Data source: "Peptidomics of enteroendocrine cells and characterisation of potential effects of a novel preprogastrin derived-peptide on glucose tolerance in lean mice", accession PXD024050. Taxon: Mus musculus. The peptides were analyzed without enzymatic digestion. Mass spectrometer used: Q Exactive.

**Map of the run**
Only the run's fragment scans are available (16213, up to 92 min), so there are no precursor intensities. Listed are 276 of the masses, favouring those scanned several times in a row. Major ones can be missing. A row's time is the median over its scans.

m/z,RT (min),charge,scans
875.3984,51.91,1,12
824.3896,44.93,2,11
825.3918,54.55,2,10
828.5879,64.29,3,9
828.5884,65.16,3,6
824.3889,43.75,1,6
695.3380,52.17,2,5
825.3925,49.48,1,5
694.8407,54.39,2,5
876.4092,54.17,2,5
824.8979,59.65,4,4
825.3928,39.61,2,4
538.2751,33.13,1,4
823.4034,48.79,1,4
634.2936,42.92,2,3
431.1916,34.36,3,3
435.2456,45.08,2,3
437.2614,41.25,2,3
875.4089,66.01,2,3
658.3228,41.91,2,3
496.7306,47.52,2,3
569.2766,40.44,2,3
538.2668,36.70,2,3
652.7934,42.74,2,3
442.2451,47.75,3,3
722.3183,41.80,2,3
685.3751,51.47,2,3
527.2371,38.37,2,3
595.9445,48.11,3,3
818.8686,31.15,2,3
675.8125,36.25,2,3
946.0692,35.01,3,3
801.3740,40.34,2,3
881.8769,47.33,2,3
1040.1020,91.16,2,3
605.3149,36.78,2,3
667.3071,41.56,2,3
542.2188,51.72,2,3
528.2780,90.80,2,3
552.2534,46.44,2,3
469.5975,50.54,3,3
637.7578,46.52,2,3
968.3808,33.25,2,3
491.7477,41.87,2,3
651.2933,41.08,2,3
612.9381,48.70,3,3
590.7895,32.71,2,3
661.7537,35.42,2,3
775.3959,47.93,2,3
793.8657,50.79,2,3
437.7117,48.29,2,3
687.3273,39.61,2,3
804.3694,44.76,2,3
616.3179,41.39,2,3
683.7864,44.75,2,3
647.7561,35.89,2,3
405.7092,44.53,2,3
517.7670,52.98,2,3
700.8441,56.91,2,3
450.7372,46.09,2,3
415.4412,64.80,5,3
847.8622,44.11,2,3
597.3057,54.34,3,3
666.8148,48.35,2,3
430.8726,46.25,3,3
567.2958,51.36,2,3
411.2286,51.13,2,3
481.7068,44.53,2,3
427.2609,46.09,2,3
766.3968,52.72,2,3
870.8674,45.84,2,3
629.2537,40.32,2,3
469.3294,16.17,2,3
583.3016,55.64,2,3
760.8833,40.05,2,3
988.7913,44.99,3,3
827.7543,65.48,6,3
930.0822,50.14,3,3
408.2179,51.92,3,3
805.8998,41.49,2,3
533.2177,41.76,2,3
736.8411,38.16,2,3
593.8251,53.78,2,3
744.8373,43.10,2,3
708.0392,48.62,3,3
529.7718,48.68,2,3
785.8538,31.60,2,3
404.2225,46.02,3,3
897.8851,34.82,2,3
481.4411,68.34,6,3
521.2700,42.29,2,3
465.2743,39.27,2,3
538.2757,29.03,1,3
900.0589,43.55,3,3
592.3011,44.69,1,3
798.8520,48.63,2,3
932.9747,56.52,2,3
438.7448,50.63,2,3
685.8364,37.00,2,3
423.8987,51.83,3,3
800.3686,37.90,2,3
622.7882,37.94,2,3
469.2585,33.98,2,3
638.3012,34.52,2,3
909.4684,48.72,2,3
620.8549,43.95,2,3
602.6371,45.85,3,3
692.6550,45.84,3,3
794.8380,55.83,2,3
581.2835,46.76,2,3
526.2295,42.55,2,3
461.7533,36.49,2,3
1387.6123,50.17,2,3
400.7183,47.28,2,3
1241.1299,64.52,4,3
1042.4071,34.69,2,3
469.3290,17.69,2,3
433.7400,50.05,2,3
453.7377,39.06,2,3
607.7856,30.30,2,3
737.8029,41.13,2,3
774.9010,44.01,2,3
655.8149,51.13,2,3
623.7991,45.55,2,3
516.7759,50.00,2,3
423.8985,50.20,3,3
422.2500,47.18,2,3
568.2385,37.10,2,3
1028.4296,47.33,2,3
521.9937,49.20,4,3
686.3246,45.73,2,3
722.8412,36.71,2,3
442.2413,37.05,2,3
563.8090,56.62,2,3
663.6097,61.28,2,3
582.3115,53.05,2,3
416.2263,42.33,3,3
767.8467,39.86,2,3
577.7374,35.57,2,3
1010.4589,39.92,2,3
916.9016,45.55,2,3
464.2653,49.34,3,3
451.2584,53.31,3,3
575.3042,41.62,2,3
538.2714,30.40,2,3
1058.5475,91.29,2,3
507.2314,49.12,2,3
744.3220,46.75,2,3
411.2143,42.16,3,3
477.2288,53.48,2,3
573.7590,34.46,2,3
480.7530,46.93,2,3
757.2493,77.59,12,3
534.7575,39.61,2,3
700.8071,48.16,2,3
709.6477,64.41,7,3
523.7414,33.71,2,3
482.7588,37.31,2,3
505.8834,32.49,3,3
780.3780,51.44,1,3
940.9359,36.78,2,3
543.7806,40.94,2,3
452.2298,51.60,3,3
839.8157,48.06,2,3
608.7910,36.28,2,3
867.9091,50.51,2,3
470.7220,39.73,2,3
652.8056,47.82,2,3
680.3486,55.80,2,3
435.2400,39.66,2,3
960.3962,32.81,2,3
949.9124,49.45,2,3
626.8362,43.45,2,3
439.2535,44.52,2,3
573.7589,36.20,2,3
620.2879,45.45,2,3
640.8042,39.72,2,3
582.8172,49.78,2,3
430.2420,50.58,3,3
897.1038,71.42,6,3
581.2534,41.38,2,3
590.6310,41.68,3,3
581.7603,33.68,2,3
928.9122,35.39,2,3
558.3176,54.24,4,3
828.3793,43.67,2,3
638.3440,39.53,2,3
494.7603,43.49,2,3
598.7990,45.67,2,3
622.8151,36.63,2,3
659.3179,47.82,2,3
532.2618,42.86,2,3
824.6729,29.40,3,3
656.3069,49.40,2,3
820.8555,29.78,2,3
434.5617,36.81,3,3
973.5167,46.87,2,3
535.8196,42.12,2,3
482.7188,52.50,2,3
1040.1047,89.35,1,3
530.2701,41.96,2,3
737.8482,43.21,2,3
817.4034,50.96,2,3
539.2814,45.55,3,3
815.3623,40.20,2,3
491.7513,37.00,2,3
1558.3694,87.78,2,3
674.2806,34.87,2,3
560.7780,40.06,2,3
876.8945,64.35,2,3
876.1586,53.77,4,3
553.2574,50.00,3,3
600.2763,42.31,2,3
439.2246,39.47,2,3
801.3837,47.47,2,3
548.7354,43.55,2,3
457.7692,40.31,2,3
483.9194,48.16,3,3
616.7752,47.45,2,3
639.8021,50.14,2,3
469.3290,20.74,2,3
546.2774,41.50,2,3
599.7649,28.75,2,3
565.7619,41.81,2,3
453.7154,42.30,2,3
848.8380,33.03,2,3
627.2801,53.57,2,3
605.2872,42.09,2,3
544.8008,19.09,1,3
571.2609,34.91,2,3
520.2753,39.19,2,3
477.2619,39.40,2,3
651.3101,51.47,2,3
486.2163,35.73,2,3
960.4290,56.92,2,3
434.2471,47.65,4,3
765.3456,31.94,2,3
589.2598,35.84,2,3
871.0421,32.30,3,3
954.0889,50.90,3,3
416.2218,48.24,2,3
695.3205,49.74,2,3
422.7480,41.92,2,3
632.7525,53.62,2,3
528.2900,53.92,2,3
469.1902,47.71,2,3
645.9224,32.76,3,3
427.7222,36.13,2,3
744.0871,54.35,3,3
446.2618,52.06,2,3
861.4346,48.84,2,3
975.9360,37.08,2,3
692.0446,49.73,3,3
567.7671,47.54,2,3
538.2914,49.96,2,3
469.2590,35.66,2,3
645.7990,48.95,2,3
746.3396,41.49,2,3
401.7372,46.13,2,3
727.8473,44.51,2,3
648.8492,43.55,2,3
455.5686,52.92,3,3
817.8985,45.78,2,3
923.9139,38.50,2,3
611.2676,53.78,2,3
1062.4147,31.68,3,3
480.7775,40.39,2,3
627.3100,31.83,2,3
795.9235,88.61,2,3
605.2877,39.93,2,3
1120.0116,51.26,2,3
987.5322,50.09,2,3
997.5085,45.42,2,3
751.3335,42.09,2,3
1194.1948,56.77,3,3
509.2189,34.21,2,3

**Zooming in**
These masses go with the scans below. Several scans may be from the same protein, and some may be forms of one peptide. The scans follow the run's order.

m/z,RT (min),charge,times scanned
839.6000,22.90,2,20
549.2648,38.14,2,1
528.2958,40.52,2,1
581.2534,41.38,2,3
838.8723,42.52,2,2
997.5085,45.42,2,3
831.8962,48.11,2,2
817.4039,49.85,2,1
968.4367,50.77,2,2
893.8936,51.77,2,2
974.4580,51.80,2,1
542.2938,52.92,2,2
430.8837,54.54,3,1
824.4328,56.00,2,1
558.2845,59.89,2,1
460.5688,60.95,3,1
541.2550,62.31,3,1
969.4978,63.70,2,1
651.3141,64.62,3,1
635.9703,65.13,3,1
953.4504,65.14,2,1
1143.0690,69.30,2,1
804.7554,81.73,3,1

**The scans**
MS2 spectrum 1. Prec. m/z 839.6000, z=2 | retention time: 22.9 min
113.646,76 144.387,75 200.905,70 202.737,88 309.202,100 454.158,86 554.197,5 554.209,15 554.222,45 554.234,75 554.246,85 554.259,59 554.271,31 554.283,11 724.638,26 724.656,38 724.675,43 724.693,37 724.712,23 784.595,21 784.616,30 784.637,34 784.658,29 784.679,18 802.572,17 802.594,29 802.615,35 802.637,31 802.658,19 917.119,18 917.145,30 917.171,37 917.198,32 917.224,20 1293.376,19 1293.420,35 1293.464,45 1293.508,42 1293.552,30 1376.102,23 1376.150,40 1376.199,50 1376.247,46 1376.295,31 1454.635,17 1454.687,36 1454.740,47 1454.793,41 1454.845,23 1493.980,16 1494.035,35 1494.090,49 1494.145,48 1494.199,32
Putative IDs:
  LALLLLVRKKRKVK: 50%
Protein: Cadherin-3 (Cdh3, P10287), if the peptide is right
Peak identities:
m/z 1494.090: y12

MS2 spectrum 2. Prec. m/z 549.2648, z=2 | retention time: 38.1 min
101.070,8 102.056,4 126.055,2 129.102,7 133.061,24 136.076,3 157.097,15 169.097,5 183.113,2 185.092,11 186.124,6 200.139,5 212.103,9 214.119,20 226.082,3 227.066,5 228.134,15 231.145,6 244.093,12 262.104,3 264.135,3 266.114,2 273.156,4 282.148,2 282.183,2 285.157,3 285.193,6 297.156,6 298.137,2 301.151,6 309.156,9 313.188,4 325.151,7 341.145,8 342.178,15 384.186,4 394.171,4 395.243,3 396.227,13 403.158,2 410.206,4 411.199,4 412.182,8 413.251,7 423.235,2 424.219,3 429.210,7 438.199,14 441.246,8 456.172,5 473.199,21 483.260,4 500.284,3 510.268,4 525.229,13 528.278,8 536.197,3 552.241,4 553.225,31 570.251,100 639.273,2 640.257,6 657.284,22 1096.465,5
Putative IDs:
  GGVQVSPPNEN: 90%
Protein: Pancreatic alpha-amylase 2a5 (Amy2a5, P00688)
Peak identities:
m/z 570.251: y5
m/z 553.225: y5-17
m/z 133.061: y1
m/z 657.284: y6
m/z 473.199: y4
m/z 214.119: b3
m/z 157.097: int GV
m/z 228.134: int VQ
m/z 342.178: b4
m/z 438.199: int PPNE
m/z 244.093: y2-18
m/z 185.092: int SP
m/z 309.156: int PPN
m/z 212.103: int PN
m/z 341.145: int PNE
m/z 101.070: Imm-Q
m/z 528.278: b6
m/z 441.246: b5
m/z 325.151: b4-17
m/z 129.102: int GV-28
m/z 413.251: a5
m/z 640.257: y6-17
m/z 186.124: a3
m/z 456.172: y4-17
m/z 200.139: int VQ-28
m/z 102.056: Imm-E
m/z 552.241: y5-18
m/z 510.268: b6-18
m/z 424.219: b5-17
m/z 285.157: int GVQ
m/z 262.104: y2
m/z 500.284: a6
m/z 639.273: y6-18
m/z 423.235: b5-18

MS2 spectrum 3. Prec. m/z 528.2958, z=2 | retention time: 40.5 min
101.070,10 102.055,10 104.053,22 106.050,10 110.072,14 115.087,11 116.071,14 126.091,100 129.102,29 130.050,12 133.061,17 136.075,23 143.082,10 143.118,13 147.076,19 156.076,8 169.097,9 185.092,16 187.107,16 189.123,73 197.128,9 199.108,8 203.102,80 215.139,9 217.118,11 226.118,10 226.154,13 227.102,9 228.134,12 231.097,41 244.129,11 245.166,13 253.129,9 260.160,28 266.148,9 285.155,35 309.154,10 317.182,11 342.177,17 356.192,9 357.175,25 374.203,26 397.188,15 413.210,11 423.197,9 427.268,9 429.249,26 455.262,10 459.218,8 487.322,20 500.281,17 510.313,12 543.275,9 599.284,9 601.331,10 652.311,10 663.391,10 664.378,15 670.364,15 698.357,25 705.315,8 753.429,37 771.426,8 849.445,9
Putative IDs:
  LGGGLGGGLGGGLA: 85%
Protein: Keratin, type II cytoskeletal 5 (KRT5, P13647, Homo sapiens) (or a close relative), a common contaminant
Peak identities:
m/z 285.155: b4
m/z 260.160: y3
m/z 374.203: y5
m/z 664.378: b9-18
m/z 143.118: a2
m/z 228.134: b3
m/z 317.182: y4
m/z 455.262: b6
m/z 601.331: y8
m/z 427.268: a6
m/z 771.426: y10

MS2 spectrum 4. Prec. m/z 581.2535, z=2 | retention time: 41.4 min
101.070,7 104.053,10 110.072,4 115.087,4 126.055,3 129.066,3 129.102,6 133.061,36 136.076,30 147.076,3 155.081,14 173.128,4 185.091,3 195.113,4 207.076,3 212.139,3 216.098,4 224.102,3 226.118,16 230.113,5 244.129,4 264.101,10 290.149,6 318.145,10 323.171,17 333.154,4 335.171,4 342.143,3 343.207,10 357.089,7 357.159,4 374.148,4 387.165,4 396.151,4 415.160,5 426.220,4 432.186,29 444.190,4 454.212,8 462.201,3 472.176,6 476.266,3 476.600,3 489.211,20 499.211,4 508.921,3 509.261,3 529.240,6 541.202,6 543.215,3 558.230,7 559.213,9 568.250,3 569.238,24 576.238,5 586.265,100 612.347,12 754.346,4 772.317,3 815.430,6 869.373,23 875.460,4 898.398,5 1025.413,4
Putative IDs:
  GSPGYNPPQMN: 99%
Protein: Galectin-4 (Lgals4, Q8K419)
Peak identities:
m/z 586.265: y5
m/z 133.061: y1
m/z 136.076: Imm-Y
m/z 432.186: int PGYN
m/z 569.238: y5-17
m/z 489.211: y4
m/z 323.171: int PPQ
m/z 226.118: int PQ
m/z 155.081: int PG
m/z 104.053: Imm-M
m/z 318.145: int PGY
m/z 264.101: y2
m/z 559.213: b6-17
m/z 454.212: int PPQM
m/z 101.070: Imm-Q
m/z 558.230: b6-18
m/z 529.240: int PGYNP
m/z 576.238: b6
m/z 898.398: b9
m/z 357.159: int PQM
m/z 195.113: int PP
m/z 444.190: b5-18
m/z 374.148: y3-18
m/z 224.102: b3-18
m/z 462.201: b5
m/z 185.091: int SP

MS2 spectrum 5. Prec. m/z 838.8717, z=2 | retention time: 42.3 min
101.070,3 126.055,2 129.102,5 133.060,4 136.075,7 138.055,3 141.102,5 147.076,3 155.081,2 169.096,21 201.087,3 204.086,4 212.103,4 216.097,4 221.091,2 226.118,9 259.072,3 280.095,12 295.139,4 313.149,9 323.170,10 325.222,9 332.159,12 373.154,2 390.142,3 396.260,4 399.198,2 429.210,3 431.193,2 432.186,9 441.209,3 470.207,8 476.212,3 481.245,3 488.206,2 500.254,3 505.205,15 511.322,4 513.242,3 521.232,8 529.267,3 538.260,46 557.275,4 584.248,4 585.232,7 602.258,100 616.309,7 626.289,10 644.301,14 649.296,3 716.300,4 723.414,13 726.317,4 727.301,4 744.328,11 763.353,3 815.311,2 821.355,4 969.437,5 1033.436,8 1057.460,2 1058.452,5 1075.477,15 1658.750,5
Putative IDs:
  PAYPAGSPGYNPPQM(+15.99)N: 99%
Protein: Galectin-4 (Lgals4, Q8K419)
Peak identities:
m/z 602.258: y5
m/z 538.260: y5-64
m/z 169.096: b2
m/z 505.205: y4
m/z 1075.477: b11
m/z 644.301: b7
m/z 332.159: b3
m/z 280.095: y2
m/z 323.170: int PPQ
m/z 626.289: b7-18
m/z 313.149: int PAGS
m/z 432.186: int PGYN
m/z 226.118: int PQ
m/z 1033.436: y9
m/z 470.207: int PPQM(+15.99)
m/z 585.232: y5-17
m/z 616.309: a7
m/z 136.075: Imm-Y
m/z 969.437: y9-64
m/z 141.102: a2
m/z 1058.452: b11-17
m/z 216.097: y2-64
m/z 557.275: b6
m/z 716.300: y6
m/z 212.103: int NP
m/z 133.060: y1
m/z 101.070: Imm-Q
m/z 441.209: y4-64
m/z 429.210: b4
m/z 390.142: y3-18
m/z 221.091: int GY
m/z 155.081: int PG
m/z 1057.460: b11-18
m/z 373.154: int PQM(+15.99)

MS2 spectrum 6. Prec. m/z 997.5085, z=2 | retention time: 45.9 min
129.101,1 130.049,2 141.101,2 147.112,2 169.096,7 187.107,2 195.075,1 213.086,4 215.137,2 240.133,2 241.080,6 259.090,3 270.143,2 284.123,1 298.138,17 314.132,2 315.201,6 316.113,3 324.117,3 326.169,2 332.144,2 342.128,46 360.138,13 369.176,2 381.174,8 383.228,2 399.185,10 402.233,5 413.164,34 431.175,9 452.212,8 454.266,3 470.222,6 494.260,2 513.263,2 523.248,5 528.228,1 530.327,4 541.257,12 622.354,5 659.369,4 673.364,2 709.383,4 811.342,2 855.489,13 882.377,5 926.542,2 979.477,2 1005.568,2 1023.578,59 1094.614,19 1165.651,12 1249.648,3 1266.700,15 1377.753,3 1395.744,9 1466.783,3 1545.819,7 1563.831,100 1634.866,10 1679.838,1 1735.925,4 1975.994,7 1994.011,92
Putative IDs:
  (+42.01)-SETAPAETAAPAPVEKSPAK: 99%
Protein: Histone H1.5 (H1-5, P43276)
Peak identities:
m/z 1563.831: y16
m/z 1023.578: y10
m/z 342.128: b3-18
m/z 413.164: b4-18
m/z 1094.614: y11
m/z 298.138: int PAE
m/z 1266.700: y13
m/z 855.489: y8
m/z 360.138: b3
m/z 1165.651: y12
m/z 541.257: int PAETAA
m/z 1634.866: y17
m/z 399.185: int ETAP
m/z 431.175: b4
m/z 1395.744: y14
m/z 1545.819: y16-18
m/z 169.096: int AP
m/z 470.222: int PAETA
m/z 315.201: y3
m/z 241.080: b2-18
m/z 402.233: y4
m/z 882.377: b9-18
m/z 622.354: int PAPVEK
m/z 1735.925: y18
m/z 530.327: y5
m/z 659.369: y6
m/z 1466.783: y15
m/z 259.090: b2
m/z 454.266: int PVEK
m/z 494.260: int PAPVE
m/z 332.144: a3
m/z 326.169: int PVE
m/z 141.101: int AP-28
m/z 1005.568: y10-18
m/z 369.176: int APAE
m/z 270.143: int TAP
m/z 130.049: b1
m/z 811.342: b8-18
m/z 147.112: y1
m/z 240.133: int APA
m/z 129.101: y1-18
m/z 528.228: b5

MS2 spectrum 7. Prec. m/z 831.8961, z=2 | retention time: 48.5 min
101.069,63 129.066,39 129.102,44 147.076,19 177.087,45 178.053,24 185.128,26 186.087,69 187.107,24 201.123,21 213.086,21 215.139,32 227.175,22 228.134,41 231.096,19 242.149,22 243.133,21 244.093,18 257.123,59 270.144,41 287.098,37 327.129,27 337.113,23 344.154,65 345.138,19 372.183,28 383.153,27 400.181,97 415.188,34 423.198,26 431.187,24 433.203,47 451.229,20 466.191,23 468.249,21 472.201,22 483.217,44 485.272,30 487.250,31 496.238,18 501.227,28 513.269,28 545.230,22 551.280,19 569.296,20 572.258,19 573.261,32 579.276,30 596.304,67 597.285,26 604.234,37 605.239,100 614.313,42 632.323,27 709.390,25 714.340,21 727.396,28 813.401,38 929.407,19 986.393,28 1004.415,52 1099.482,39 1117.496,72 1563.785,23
Putative IDs:
  TSVQTEDDQLIAGQSA: 90%
Protein: Catenin alpha-1 (Ctnna1, P26231) (or a close relative)
Peak identities:
m/z 1117.496: b10
m/z 344.154: y4-18
m/z 257.123: int AGQ
m/z 1004.415: b9
m/z 433.203: y5
m/z 177.087: y2
m/z 270.144: b3-18
m/z 1099.482: b10-18
m/z 415.188: y5-18
m/z 986.393: b9-18
m/z 242.149: int IAG
m/z 472.201: int DDQL
m/z 345.138: y4-17

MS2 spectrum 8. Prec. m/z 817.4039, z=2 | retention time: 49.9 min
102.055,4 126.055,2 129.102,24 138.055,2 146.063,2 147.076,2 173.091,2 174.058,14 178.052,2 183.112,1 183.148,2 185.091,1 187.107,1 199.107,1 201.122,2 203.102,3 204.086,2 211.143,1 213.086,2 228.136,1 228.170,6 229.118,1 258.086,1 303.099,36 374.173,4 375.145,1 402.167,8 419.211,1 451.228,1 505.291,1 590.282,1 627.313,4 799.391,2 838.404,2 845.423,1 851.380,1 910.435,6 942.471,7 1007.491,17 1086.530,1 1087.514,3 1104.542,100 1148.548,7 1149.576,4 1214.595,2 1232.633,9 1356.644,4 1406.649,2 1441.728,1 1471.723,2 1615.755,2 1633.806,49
Putative IDs:
  (+42.01)-MEVKPPPGRPQPDSG: 99%
Protein: Heterogeneous nuclear ribonucleoprotein A3 (Hnrnpa3, Q8BG05)
Peak identities:
m/z 1104.542: y11
m/z 303.099: b2
m/z 1007.491: y10
m/z 174.058: b1
m/z 1232.633: y12
m/z 402.167: b3
m/z 228.170: int VK
m/z 910.435: y9
m/z 374.173: a3
m/z 102.055: Imm-E
m/z 627.313: b5
m/z 1087.514: y11-17
m/z 146.063: a1
m/z 1471.723: b13
m/z 201.122: int EV-28
m/z 213.086: int PD
m/z 185.091: int PD-28
m/z 229.118: int EV
m/z 1086.530: y11-18
m/z 375.145: y4

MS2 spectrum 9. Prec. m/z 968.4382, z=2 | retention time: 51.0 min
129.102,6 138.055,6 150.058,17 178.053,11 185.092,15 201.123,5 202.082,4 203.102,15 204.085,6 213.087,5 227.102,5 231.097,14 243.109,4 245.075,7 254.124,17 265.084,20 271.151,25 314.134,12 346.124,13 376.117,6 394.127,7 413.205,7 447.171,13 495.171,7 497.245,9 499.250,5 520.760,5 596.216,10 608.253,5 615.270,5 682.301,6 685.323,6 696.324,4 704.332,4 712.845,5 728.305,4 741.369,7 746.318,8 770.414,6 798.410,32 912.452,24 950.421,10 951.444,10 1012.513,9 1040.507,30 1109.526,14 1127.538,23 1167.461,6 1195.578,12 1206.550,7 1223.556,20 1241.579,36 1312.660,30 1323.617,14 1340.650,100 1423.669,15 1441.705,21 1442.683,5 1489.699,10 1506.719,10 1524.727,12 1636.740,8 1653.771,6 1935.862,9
Putative IDs:
  NRPETSLNQSNVTTEDM: 99%
Protein: 55 kDa erythrocyte membrane protein (Mpp1, P70290)
Peak identities:
m/z 1340.650: b12
m/z 1241.579: b11
m/z 798.410: b7
m/z 1312.660: a12
m/z 1040.507: b9
m/z 271.151: b2
m/z 912.452: b8
m/z 1127.538: b10
m/z 1441.705: b13
m/z 265.084: y2
m/z 150.058: y1
m/z 254.124: b2-17
m/z 203.102: int TT
m/z 185.092: int TT-18
m/z 1109.526: b10-18
m/z 231.097: int ET
m/z 1323.617: b12-17
m/z 447.171: int TTED
m/z 346.124: int TED
m/z 1524.727: b14-18
m/z 596.216: y5
m/z 497.245: b4
m/z 1935.862: p
m/z 1012.513: a9
m/z 495.171: y4
m/z 245.075: int ED
m/z 394.127: y3
m/z 770.414: a7
m/z 685.323: b6
m/z 1653.771: b15-18
m/z 376.117: y3-18
m/z 520.760: b9^2+
m/z 213.087: int ET-18
m/z 201.123: int SL
m/z 712.845: b13-17^2+
m/z 227.102: int PE
m/z 202.082: int SN
m/z 243.109: int NQ

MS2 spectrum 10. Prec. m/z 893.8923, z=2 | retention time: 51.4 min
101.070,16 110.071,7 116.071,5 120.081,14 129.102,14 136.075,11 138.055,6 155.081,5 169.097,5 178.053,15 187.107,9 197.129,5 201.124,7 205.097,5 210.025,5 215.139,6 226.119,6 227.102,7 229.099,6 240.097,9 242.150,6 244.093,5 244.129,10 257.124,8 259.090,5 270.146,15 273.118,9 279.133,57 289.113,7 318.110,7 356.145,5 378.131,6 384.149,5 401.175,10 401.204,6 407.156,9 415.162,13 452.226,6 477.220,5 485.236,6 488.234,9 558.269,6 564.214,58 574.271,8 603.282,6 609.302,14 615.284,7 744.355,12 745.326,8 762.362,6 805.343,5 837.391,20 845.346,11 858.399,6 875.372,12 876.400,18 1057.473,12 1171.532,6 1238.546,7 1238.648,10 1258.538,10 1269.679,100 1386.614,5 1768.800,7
Putative IDs:
  SGQQQSNYGPMKGGSFGG: 90%
Protein: Heterogeneous nuclear ribonucleoprotein A3 (Hnrnpa3, Q8BG05)
Peak identities:
m/z 837.391: y9
m/z 876.400: y10-18
m/z 101.070: Imm-Q
m/z 120.081: Imm-F
m/z 609.302: y7
m/z 875.372: b8-18
m/z 1057.473: y11
m/z 136.075: Imm-Y
m/z 1258.538: y13
m/z 401.175: b4
m/z 273.118: b3
m/z 745.326: b15-18^2+
m/z 1171.532: y12
m/z 558.269: int PMKGGS
m/z 1386.614: y14
m/z 384.149: b4-17

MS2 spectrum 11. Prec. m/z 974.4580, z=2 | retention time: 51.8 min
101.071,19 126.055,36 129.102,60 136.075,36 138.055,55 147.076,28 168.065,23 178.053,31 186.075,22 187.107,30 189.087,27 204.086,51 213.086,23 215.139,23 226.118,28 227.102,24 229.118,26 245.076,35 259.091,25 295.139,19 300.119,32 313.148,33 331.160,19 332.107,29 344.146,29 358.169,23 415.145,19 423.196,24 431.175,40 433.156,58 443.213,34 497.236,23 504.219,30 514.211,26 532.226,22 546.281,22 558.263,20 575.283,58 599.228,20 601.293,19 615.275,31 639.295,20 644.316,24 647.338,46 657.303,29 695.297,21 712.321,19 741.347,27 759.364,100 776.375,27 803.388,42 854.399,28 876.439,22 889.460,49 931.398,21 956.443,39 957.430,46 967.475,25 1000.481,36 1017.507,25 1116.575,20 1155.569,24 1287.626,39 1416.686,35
Putative IDs:
  TSEDVEGNVQLETGDKIN: 99%
Protein: Cold shock domain-containing protein E1 (Csde1, Q91W50)
Peak identities:
m/z 759.364: y7-17
m/z 433.156: b4
m/z 889.460: y8
m/z 647.338: y6
m/z 431.175: int SEDV
m/z 1000.481: y9-17
m/z 1416.686: y13
m/z 300.119: b3-18
m/z 332.107: int SED
m/z 344.146: int EDV
m/z 189.087: b2
m/z 776.375: y7
m/z 514.211: b5-18
m/z 229.118: y2-17
m/z 1017.507: y9
m/z 532.226: b5
m/z 546.281: y5
m/z 931.398: b9
m/z 1116.575: y10
m/z 101.071: Imm-Q
m/z 415.145: b4-18

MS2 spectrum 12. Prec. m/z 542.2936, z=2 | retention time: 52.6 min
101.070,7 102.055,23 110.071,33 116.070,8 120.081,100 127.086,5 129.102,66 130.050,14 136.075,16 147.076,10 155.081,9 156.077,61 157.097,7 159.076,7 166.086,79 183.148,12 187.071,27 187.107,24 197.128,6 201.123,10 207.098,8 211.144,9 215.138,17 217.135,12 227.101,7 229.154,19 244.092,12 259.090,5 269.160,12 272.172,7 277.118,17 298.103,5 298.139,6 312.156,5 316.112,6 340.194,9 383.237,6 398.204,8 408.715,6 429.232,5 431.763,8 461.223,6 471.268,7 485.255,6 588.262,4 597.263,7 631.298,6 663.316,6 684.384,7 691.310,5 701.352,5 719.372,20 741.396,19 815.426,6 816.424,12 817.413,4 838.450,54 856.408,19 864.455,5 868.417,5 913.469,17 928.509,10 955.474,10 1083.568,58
Putative IDs:
  KVGSSGDIALH: 99%
Protein: Galectin-4 (Lgals4, Q8K419)
Peak identities:
m/z 156.077: y1
m/z 1083.568: p
m/z 110.071: Imm-H
m/z 856.408: y9
m/z 269.160: y2
m/z 928.509: b10
m/z 955.474: y10
m/z 211.144: b2-17
m/z 340.194: y3
m/z 815.426: b9
m/z 631.298: b7

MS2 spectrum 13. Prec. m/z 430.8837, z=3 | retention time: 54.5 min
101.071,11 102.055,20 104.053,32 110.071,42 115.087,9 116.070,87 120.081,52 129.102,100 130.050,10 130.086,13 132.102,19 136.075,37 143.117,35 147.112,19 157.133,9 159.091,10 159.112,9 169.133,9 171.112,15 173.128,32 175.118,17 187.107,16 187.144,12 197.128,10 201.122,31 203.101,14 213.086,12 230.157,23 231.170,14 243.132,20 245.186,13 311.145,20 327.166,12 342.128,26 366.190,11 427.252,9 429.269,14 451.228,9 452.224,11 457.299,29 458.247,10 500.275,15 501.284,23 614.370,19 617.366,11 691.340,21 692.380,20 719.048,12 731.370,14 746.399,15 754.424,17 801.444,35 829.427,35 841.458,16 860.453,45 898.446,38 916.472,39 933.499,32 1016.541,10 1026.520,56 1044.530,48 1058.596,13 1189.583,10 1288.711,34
Putative IDs:
  GRPGPVAGHSQMP: 90%
Protein: Protein transport protein Sec31A (Sec31a, Q3UPL0)
Peak identities:
m/z 116.070: y1
m/z 1026.520: b11-18
m/z 1044.530: b11
m/z 110.071: Imm-H
m/z 916.472: b10
m/z 104.053: Imm-M
m/z 692.380: b8
m/z 101.071: Imm-Q
m/z 1016.541: a11

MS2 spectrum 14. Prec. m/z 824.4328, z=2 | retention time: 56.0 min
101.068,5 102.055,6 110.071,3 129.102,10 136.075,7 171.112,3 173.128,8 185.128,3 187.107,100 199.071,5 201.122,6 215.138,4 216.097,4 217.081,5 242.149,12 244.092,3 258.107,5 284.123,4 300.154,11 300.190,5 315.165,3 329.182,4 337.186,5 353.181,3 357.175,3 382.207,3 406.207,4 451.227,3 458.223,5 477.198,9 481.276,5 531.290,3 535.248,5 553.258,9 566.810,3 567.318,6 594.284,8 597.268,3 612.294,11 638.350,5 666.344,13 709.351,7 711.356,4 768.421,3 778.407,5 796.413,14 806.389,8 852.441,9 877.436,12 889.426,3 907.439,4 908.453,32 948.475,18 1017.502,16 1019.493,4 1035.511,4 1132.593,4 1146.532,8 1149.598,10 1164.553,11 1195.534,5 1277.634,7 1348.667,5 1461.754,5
Putative IDs:
  ALPPGTTGTPPAASELPA: 90%
Protein: Protein transport protein Sec31A (Sec31a, Q3UPL0)
Peak identities:
m/z 187.107: y2
m/z 796.413: b9
m/z 852.441: y9
m/z 553.258: int PPAASE
m/z 102.055: Imm-E
m/z 638.350: b7
m/z 1348.667: b15
m/z 337.186: int PPAA
m/z 778.407: b9-18
m/z 1461.754: b16
m/z 300.190: y3
m/z 1132.593: b13
m/z 353.181: int PPGT
m/z 185.128: b2
m/z 357.175: int PGTT
m/z 768.421: a9

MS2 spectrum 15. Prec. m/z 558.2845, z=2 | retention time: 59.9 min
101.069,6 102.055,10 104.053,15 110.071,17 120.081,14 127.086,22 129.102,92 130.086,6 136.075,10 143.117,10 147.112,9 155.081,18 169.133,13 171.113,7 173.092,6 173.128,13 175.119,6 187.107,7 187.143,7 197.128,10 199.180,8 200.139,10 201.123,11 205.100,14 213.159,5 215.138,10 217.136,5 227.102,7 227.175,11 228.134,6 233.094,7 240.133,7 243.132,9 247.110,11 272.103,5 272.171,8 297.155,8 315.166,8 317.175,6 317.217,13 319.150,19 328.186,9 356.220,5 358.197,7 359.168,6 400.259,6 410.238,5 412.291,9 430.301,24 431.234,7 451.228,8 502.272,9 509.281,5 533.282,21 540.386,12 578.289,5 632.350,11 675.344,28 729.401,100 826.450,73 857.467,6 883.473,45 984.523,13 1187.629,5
Putative IDs:
  MTGPPVFNPR: 99%
Protein: Galectin-4 (Lgals4, Q8K419)
Peak identities:
m/z 729.401: y6
m/z 826.450: y7
m/z 883.473: y8
m/z 533.282: y4
m/z 104.053: Imm-M
m/z 120.081: Imm-F
m/z 205.100: a2
m/z 984.523: y9
m/z 632.350: y5
m/z 272.171: y2
m/z 233.094: b2
m/z 359.168: int FNP
m/z 175.119: y1
m/z 272.103: b3-18

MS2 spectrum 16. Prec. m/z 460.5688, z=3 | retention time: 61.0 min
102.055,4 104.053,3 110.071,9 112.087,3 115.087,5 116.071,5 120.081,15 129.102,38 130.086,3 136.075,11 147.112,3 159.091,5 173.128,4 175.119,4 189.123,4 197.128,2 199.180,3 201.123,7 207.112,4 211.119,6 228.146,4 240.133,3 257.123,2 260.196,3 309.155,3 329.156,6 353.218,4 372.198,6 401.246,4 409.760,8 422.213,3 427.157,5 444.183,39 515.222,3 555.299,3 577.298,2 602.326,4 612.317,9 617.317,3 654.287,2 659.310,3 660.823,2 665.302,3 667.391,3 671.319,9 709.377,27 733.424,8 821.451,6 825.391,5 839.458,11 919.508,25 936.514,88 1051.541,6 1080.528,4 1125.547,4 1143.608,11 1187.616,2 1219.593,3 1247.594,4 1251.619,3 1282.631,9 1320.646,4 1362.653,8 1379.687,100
Putative IDs:
  RGDDARPGPWRP: 99%
Protein: Eukaryotic translation initiation factor 3 subunit A (Eif3a, P23116)
Peak identities:
m/z 1379.687: p
m/z 936.514: y8
m/z 444.183: b4
m/z 709.377: y6
m/z 671.319: b6
m/z 612.317: y5
m/z 329.156: b3
m/z 1051.541: y9
m/z 116.071: y1
m/z 159.091: Imm-W
m/z 825.391: b8
m/z 427.157: b4-17
m/z 1247.594: b11-17
m/z 112.087: Imm-R-17
m/z 555.299: y4
m/z 515.222: b5
m/z 654.287: b6-17

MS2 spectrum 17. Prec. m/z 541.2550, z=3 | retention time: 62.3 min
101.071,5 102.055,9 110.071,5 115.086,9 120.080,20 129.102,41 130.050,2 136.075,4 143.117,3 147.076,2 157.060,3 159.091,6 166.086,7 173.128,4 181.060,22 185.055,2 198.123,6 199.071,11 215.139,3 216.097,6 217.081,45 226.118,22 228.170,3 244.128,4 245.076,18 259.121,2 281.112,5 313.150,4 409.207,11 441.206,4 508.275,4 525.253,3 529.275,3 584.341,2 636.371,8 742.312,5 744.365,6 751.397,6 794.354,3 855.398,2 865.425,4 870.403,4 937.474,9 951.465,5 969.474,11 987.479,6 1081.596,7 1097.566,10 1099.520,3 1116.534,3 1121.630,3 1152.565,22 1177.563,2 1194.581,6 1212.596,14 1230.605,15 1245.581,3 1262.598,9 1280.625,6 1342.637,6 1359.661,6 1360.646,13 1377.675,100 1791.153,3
Putative IDs:
  DEPQSQWDKVKDF: 99%
Protein: Apolipoprotein A-I (Apoa1, Q00623)
Peak identities:
m/z 1377.675: y11
m/z 217.081: a2
m/z 226.118: int PQ
m/z 1152.565: y9
m/z 120.080: Imm-F
m/z 245.076: b2
m/z 1360.646: y11-17
m/z 409.207: y3
m/z 937.474: y7
m/z 102.055: Imm-E
m/z 636.371: y5
m/z 166.086: y1
m/z 751.397: y6
m/z 1280.625: y10
m/z 1359.661: y11-18
m/z 198.123: int PQ-28
m/z 159.091: Imm-W
m/z 216.097: int QS
m/z 742.312: int PQSQWD
m/z 281.112: y2
m/z 101.071: Imm-Q
m/z 441.206: int PQSQ
m/z 313.150: int PQS
m/z 508.275: y4
m/z 244.128: int DK
m/z 529.275: int WDKV
m/z 228.170: int KV

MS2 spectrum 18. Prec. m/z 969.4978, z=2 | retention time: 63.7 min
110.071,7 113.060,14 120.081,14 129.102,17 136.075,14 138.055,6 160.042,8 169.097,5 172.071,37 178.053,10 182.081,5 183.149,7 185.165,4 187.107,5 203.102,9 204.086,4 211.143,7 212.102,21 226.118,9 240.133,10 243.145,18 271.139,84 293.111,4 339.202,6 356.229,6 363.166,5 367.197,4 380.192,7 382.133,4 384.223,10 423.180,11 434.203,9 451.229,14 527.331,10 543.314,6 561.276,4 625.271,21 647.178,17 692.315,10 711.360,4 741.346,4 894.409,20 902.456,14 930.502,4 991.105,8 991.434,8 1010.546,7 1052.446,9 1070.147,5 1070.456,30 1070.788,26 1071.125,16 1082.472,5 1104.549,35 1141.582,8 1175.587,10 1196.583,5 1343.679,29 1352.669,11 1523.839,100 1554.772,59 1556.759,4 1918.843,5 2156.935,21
Putative IDs:
  GNVIPNPAAPLPTAPGHMPS: 90%
Protein: Protein transport protein Sec31A (Sec31a, Q3UPL0)
Peak identities:
m/z 271.139: b3
m/z 1554.772: y16
m/z 172.071: b2
m/z 1104.549: y11
m/z 1343.679: y14
m/z 625.271: y6
m/z 894.409: y9
m/z 243.145: a3
m/z 451.229: int PNPAA
m/z 423.180: int PGHM
m/z 384.223: b4
m/z 1175.587: y12
m/z 240.133: int PAA
m/z 203.102: y2
m/z 226.118: int APG
m/z 110.071: Imm-H
m/z 380.192: int PNPA
m/z 356.229: a4
m/z 561.276: int PTAPGH
m/z 367.197: b4-17

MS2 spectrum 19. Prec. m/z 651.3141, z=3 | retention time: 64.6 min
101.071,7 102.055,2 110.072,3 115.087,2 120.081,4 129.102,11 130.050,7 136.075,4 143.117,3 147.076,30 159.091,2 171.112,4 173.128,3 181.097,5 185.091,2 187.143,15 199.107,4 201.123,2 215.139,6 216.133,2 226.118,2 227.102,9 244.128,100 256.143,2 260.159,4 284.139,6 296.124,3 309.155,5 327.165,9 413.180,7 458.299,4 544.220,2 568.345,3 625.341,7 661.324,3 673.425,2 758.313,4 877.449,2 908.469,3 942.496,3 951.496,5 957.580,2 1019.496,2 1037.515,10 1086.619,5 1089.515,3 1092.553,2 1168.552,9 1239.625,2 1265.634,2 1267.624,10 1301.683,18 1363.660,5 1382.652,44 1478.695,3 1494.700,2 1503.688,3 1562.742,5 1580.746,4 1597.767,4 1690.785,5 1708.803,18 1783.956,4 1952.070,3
Putative IDs:
  KRNPEPWEMVDPTQPQ: 99%
Protein: Normal mucosa of esophagus-specific gene 1 protein (Nmes1, Q810Q5)
Peak identities:
m/z 244.128: y2
m/z 1382.652: b11
m/z 147.076: y1
m/z 1708.803: b14
m/z 1037.515: b8
m/z 1267.624: b10
m/z 327.165: int PTQ
m/z 1168.552: b9
m/z 227.102: y2-17
m/z 625.341: b5
m/z 130.050: y1-17
m/z 413.180: int EPW
m/z 101.071: Imm-Q
m/z 284.139: int PW
m/z 1690.785: b14-18
m/z 1562.742: b13-18
m/z 181.097: int PT-18
m/z 309.155: int PTQ-18
m/z 199.107: int PT
m/z 171.112: int PT-28
m/z 1580.746: b13
m/z 758.313: int PWEMVD
m/z 908.469: b7
m/z 544.220: int PWEM
m/z 102.055: Imm-E
m/z 226.118: y2-18
m/z 256.143: int PW-28
m/z 1019.496: b8-18
m/z 1239.625: a10
m/z 159.091: Imm-W

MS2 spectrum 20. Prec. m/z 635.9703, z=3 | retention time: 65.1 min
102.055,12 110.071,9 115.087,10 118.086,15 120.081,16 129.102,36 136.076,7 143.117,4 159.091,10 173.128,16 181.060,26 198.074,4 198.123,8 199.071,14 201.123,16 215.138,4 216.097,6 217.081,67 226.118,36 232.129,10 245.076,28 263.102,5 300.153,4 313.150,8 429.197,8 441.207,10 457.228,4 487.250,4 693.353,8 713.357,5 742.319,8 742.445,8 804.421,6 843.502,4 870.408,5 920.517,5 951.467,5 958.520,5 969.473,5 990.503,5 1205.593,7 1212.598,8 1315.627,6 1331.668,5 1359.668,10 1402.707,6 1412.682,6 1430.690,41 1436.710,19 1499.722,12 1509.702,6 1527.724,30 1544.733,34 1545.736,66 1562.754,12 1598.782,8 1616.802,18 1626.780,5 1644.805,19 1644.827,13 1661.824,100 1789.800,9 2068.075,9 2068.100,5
Relative to scan 17, this peptide measures about 284.15 Da heavier. The peaks in common include scan 17's b2. Shifted by that mass: scan 17's y3 to 693.353 (y6 here), y5 to 920.517 (y8 here), y9 to 1436.710 (y12 here), y11 to 1661.824 (y14 here).
Putative IDs:
  DEPQSQWDKVKDFANV: 90%
Protein: Apolipoprotein A-I (Apoa1, Q00623)
Peak identities:
m/z 1661.824: y14
m/z 217.081: a2
m/z 245.076: b2
m/z 1644.805: y14-17
m/z 1436.710: y12
m/z 120.081: Imm-F
m/z 118.086: y1
m/z 102.055: Imm-E
m/z 232.129: y2
m/z 159.091: Imm-W
m/z 441.207: int PQSQ
m/z 693.353: y6
m/z 313.150: int PQS
m/z 920.517: y8
m/z 1331.668: y11-18

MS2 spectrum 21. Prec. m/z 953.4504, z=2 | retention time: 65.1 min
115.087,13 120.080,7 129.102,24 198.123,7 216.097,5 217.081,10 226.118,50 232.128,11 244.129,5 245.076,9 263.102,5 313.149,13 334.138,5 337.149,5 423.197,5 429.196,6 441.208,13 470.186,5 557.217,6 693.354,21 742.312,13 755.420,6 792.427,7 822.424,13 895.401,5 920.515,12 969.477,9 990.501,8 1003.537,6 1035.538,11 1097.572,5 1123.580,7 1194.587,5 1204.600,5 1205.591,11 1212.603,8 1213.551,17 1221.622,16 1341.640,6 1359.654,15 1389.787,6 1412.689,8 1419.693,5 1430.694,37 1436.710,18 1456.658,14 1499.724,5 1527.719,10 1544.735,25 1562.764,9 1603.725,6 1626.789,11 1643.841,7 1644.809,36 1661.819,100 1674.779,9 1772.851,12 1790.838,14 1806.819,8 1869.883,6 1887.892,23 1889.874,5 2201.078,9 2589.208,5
Same neutral mass as scan 20, at another charge and at about the same time. Shared peaks include scan 20's b2, y2, y6, y8, y12 and y14.
Putative IDs:
  DEPQSQWDKVKDFANV: 99%
Protein: Apolipoprotein A-I (Apoa1, Q00623)
Peak identities:
m/z 1661.819: y14
m/z 226.118: int PQ
m/z 1644.809: y14-17
m/z 693.354: y6
m/z 1436.710: y12
m/z 1213.551: b10
m/z 1221.622: y10
m/z 1456.658: b12
m/z 742.312: int PQSQWD
m/z 441.208: int PQSQ
m/z 313.149: int PQS
m/z 1772.851: y15-18
m/z 920.515: y8
m/z 232.128: y2
m/z 1035.538: y9
m/z 217.081: a2
m/z 245.076: b2
m/z 1674.779: b14
m/z 198.123: int PQ-28
m/z 120.080: Imm-F
m/z 792.427: y7
m/z 1603.725: b13
m/z 1341.640: b11
m/z 557.217: b5
m/z 1419.693: y12-17
m/z 216.097: int QS
m/z 244.129: int DK
m/z 470.186: b4
m/z 263.102: int DF
m/z 1204.600: y10-17
m/z 334.138: int DFA

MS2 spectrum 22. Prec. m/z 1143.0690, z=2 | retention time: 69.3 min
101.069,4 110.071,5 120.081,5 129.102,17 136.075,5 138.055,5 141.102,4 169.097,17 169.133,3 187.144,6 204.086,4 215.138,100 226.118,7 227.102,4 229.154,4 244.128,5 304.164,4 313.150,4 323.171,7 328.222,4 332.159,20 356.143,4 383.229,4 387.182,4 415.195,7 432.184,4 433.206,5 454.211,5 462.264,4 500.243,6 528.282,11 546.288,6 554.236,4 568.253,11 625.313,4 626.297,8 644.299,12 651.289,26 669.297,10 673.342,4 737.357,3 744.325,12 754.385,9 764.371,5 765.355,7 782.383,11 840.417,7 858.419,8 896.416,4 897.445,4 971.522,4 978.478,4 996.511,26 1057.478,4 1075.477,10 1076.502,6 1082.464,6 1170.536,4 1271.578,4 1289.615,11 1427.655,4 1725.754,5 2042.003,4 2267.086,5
Putative IDs:
  TIPAYPAGSPGYNPPQMNTLPV: 90%
Protein: Galectin-4 (Lgals4, Q8K419)
Peak identities:
m/z 215.138: b2
m/z 996.511: y9
m/z 332.159: int PAY
m/z 1289.615: b13
m/z 528.282: b5-18
m/z 568.253: int PPQMN
m/z 669.297: int PPQMNT
m/z 858.419: b9
m/z 323.171: int PPQ
m/z 840.417: b9-18
m/z 226.118: int PAG
m/z 546.288: b5
m/z 187.144: a2
m/z 136.075: Imm-Y
m/z 454.211: int PPQM
m/z 328.222: y3
m/z 383.229: b4
m/z 313.150: int PAGS
m/z 101.069: Imm-Q
m/z 432.184: int PGYN

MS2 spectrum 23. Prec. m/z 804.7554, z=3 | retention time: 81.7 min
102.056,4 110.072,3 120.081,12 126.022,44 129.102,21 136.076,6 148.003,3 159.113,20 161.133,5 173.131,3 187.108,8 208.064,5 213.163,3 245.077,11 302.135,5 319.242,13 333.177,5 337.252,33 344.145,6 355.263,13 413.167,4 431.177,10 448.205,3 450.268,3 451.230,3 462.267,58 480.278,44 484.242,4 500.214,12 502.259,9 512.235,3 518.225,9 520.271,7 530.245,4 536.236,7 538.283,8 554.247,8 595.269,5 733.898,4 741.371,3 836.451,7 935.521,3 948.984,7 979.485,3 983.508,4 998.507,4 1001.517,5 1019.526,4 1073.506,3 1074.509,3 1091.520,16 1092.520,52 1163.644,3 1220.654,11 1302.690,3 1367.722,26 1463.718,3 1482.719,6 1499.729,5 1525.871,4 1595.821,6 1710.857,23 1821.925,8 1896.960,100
Putative IDs: no confident match

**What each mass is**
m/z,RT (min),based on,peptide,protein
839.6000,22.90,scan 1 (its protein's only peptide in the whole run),LALLLLVRKKRKVK (uncertain),"Cdh3, if the peptide is right (rests on one peptide)"
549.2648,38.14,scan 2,GGVQVSPPNEN,Amy2a5
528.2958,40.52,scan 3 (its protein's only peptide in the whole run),LGGGLGGGLGGGLA,"KRT5 of Homo sapiens (or a close relative), a contaminant (rests on one peptide)"
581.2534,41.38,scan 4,GSPGYNPPQMN,Lgals4
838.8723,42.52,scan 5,PAYPAGSPGYNPPQM(+15.99)N,Lgals4
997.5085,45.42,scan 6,(+42.01)-SETAPAETAAPAPVEKSPAK,H1-5
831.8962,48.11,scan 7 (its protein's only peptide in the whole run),TSVQTEDDQLIAGQSA,Ctnna1 (or a close relative) (rests on one peptide)
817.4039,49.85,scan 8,(+42.01)-MEVKPPPGRPQPDSG,Hnrnpa3
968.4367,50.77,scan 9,NRPETSLNQSNVTTEDM,Mpp1
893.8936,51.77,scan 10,SGQQQSNYGPMKGGSFGG,Hnrnpa3
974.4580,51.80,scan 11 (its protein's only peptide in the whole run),TSEDVEGNVQLETGDKIN,Csde1 (rests on one peptide)
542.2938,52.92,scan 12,KVGSSGDIALH,Lgals4
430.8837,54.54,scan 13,GRPGPVAGHSQMP,Sec31a
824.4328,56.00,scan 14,ALPPGTTGTPPAASELPA,Sec31a
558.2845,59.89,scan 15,MTGPPVFNPR,Lgals4
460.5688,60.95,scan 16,RGDDARPGPWRP,Eif3a
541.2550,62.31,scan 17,DEPQSQWDKVKDF,Apoa1
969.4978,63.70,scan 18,GNVIPNPAAPLPTAPGHMPS,Sec31a
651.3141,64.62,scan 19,KRNPEPWEMVDPTQPQ,Nmes1
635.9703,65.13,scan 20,DEPQSQWDKVKDFANV,Apoa1
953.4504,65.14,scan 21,DEPQSQWDKVKDFANV,Apoa1
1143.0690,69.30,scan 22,TIPAYPAGSPGYNPPQMNTLPV,Lgals4
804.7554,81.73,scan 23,unknown,-

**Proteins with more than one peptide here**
- Scans 4, 5, 12, 15 and 22: 5 peptides of Galectin-4 (Lgals4, Q8K419). These scans cover residues 164-195 and 230-240 of its 326 residues.
- Scans 8 and 10: 2 peptides of Heterogeneous nuclear ribonucleoprotein A3 (Hnrnpa3, Q8BG05). These scans cover residues 1-15 and 337-354 of its 379 residues.
- Scans 13, 14 and 18: 3 peptides of Protein transport protein Sec31A (Sec31a, Q3UPL0). These scans cover residues 811-823, 846-865 and 965-982 of its 1230 residues.
- Scans 17, 20 and 21: 2 peptides of Apolipoprotein A-I (Apoa1, Q00623). These scans cover residues 25-40 of its 264 residues.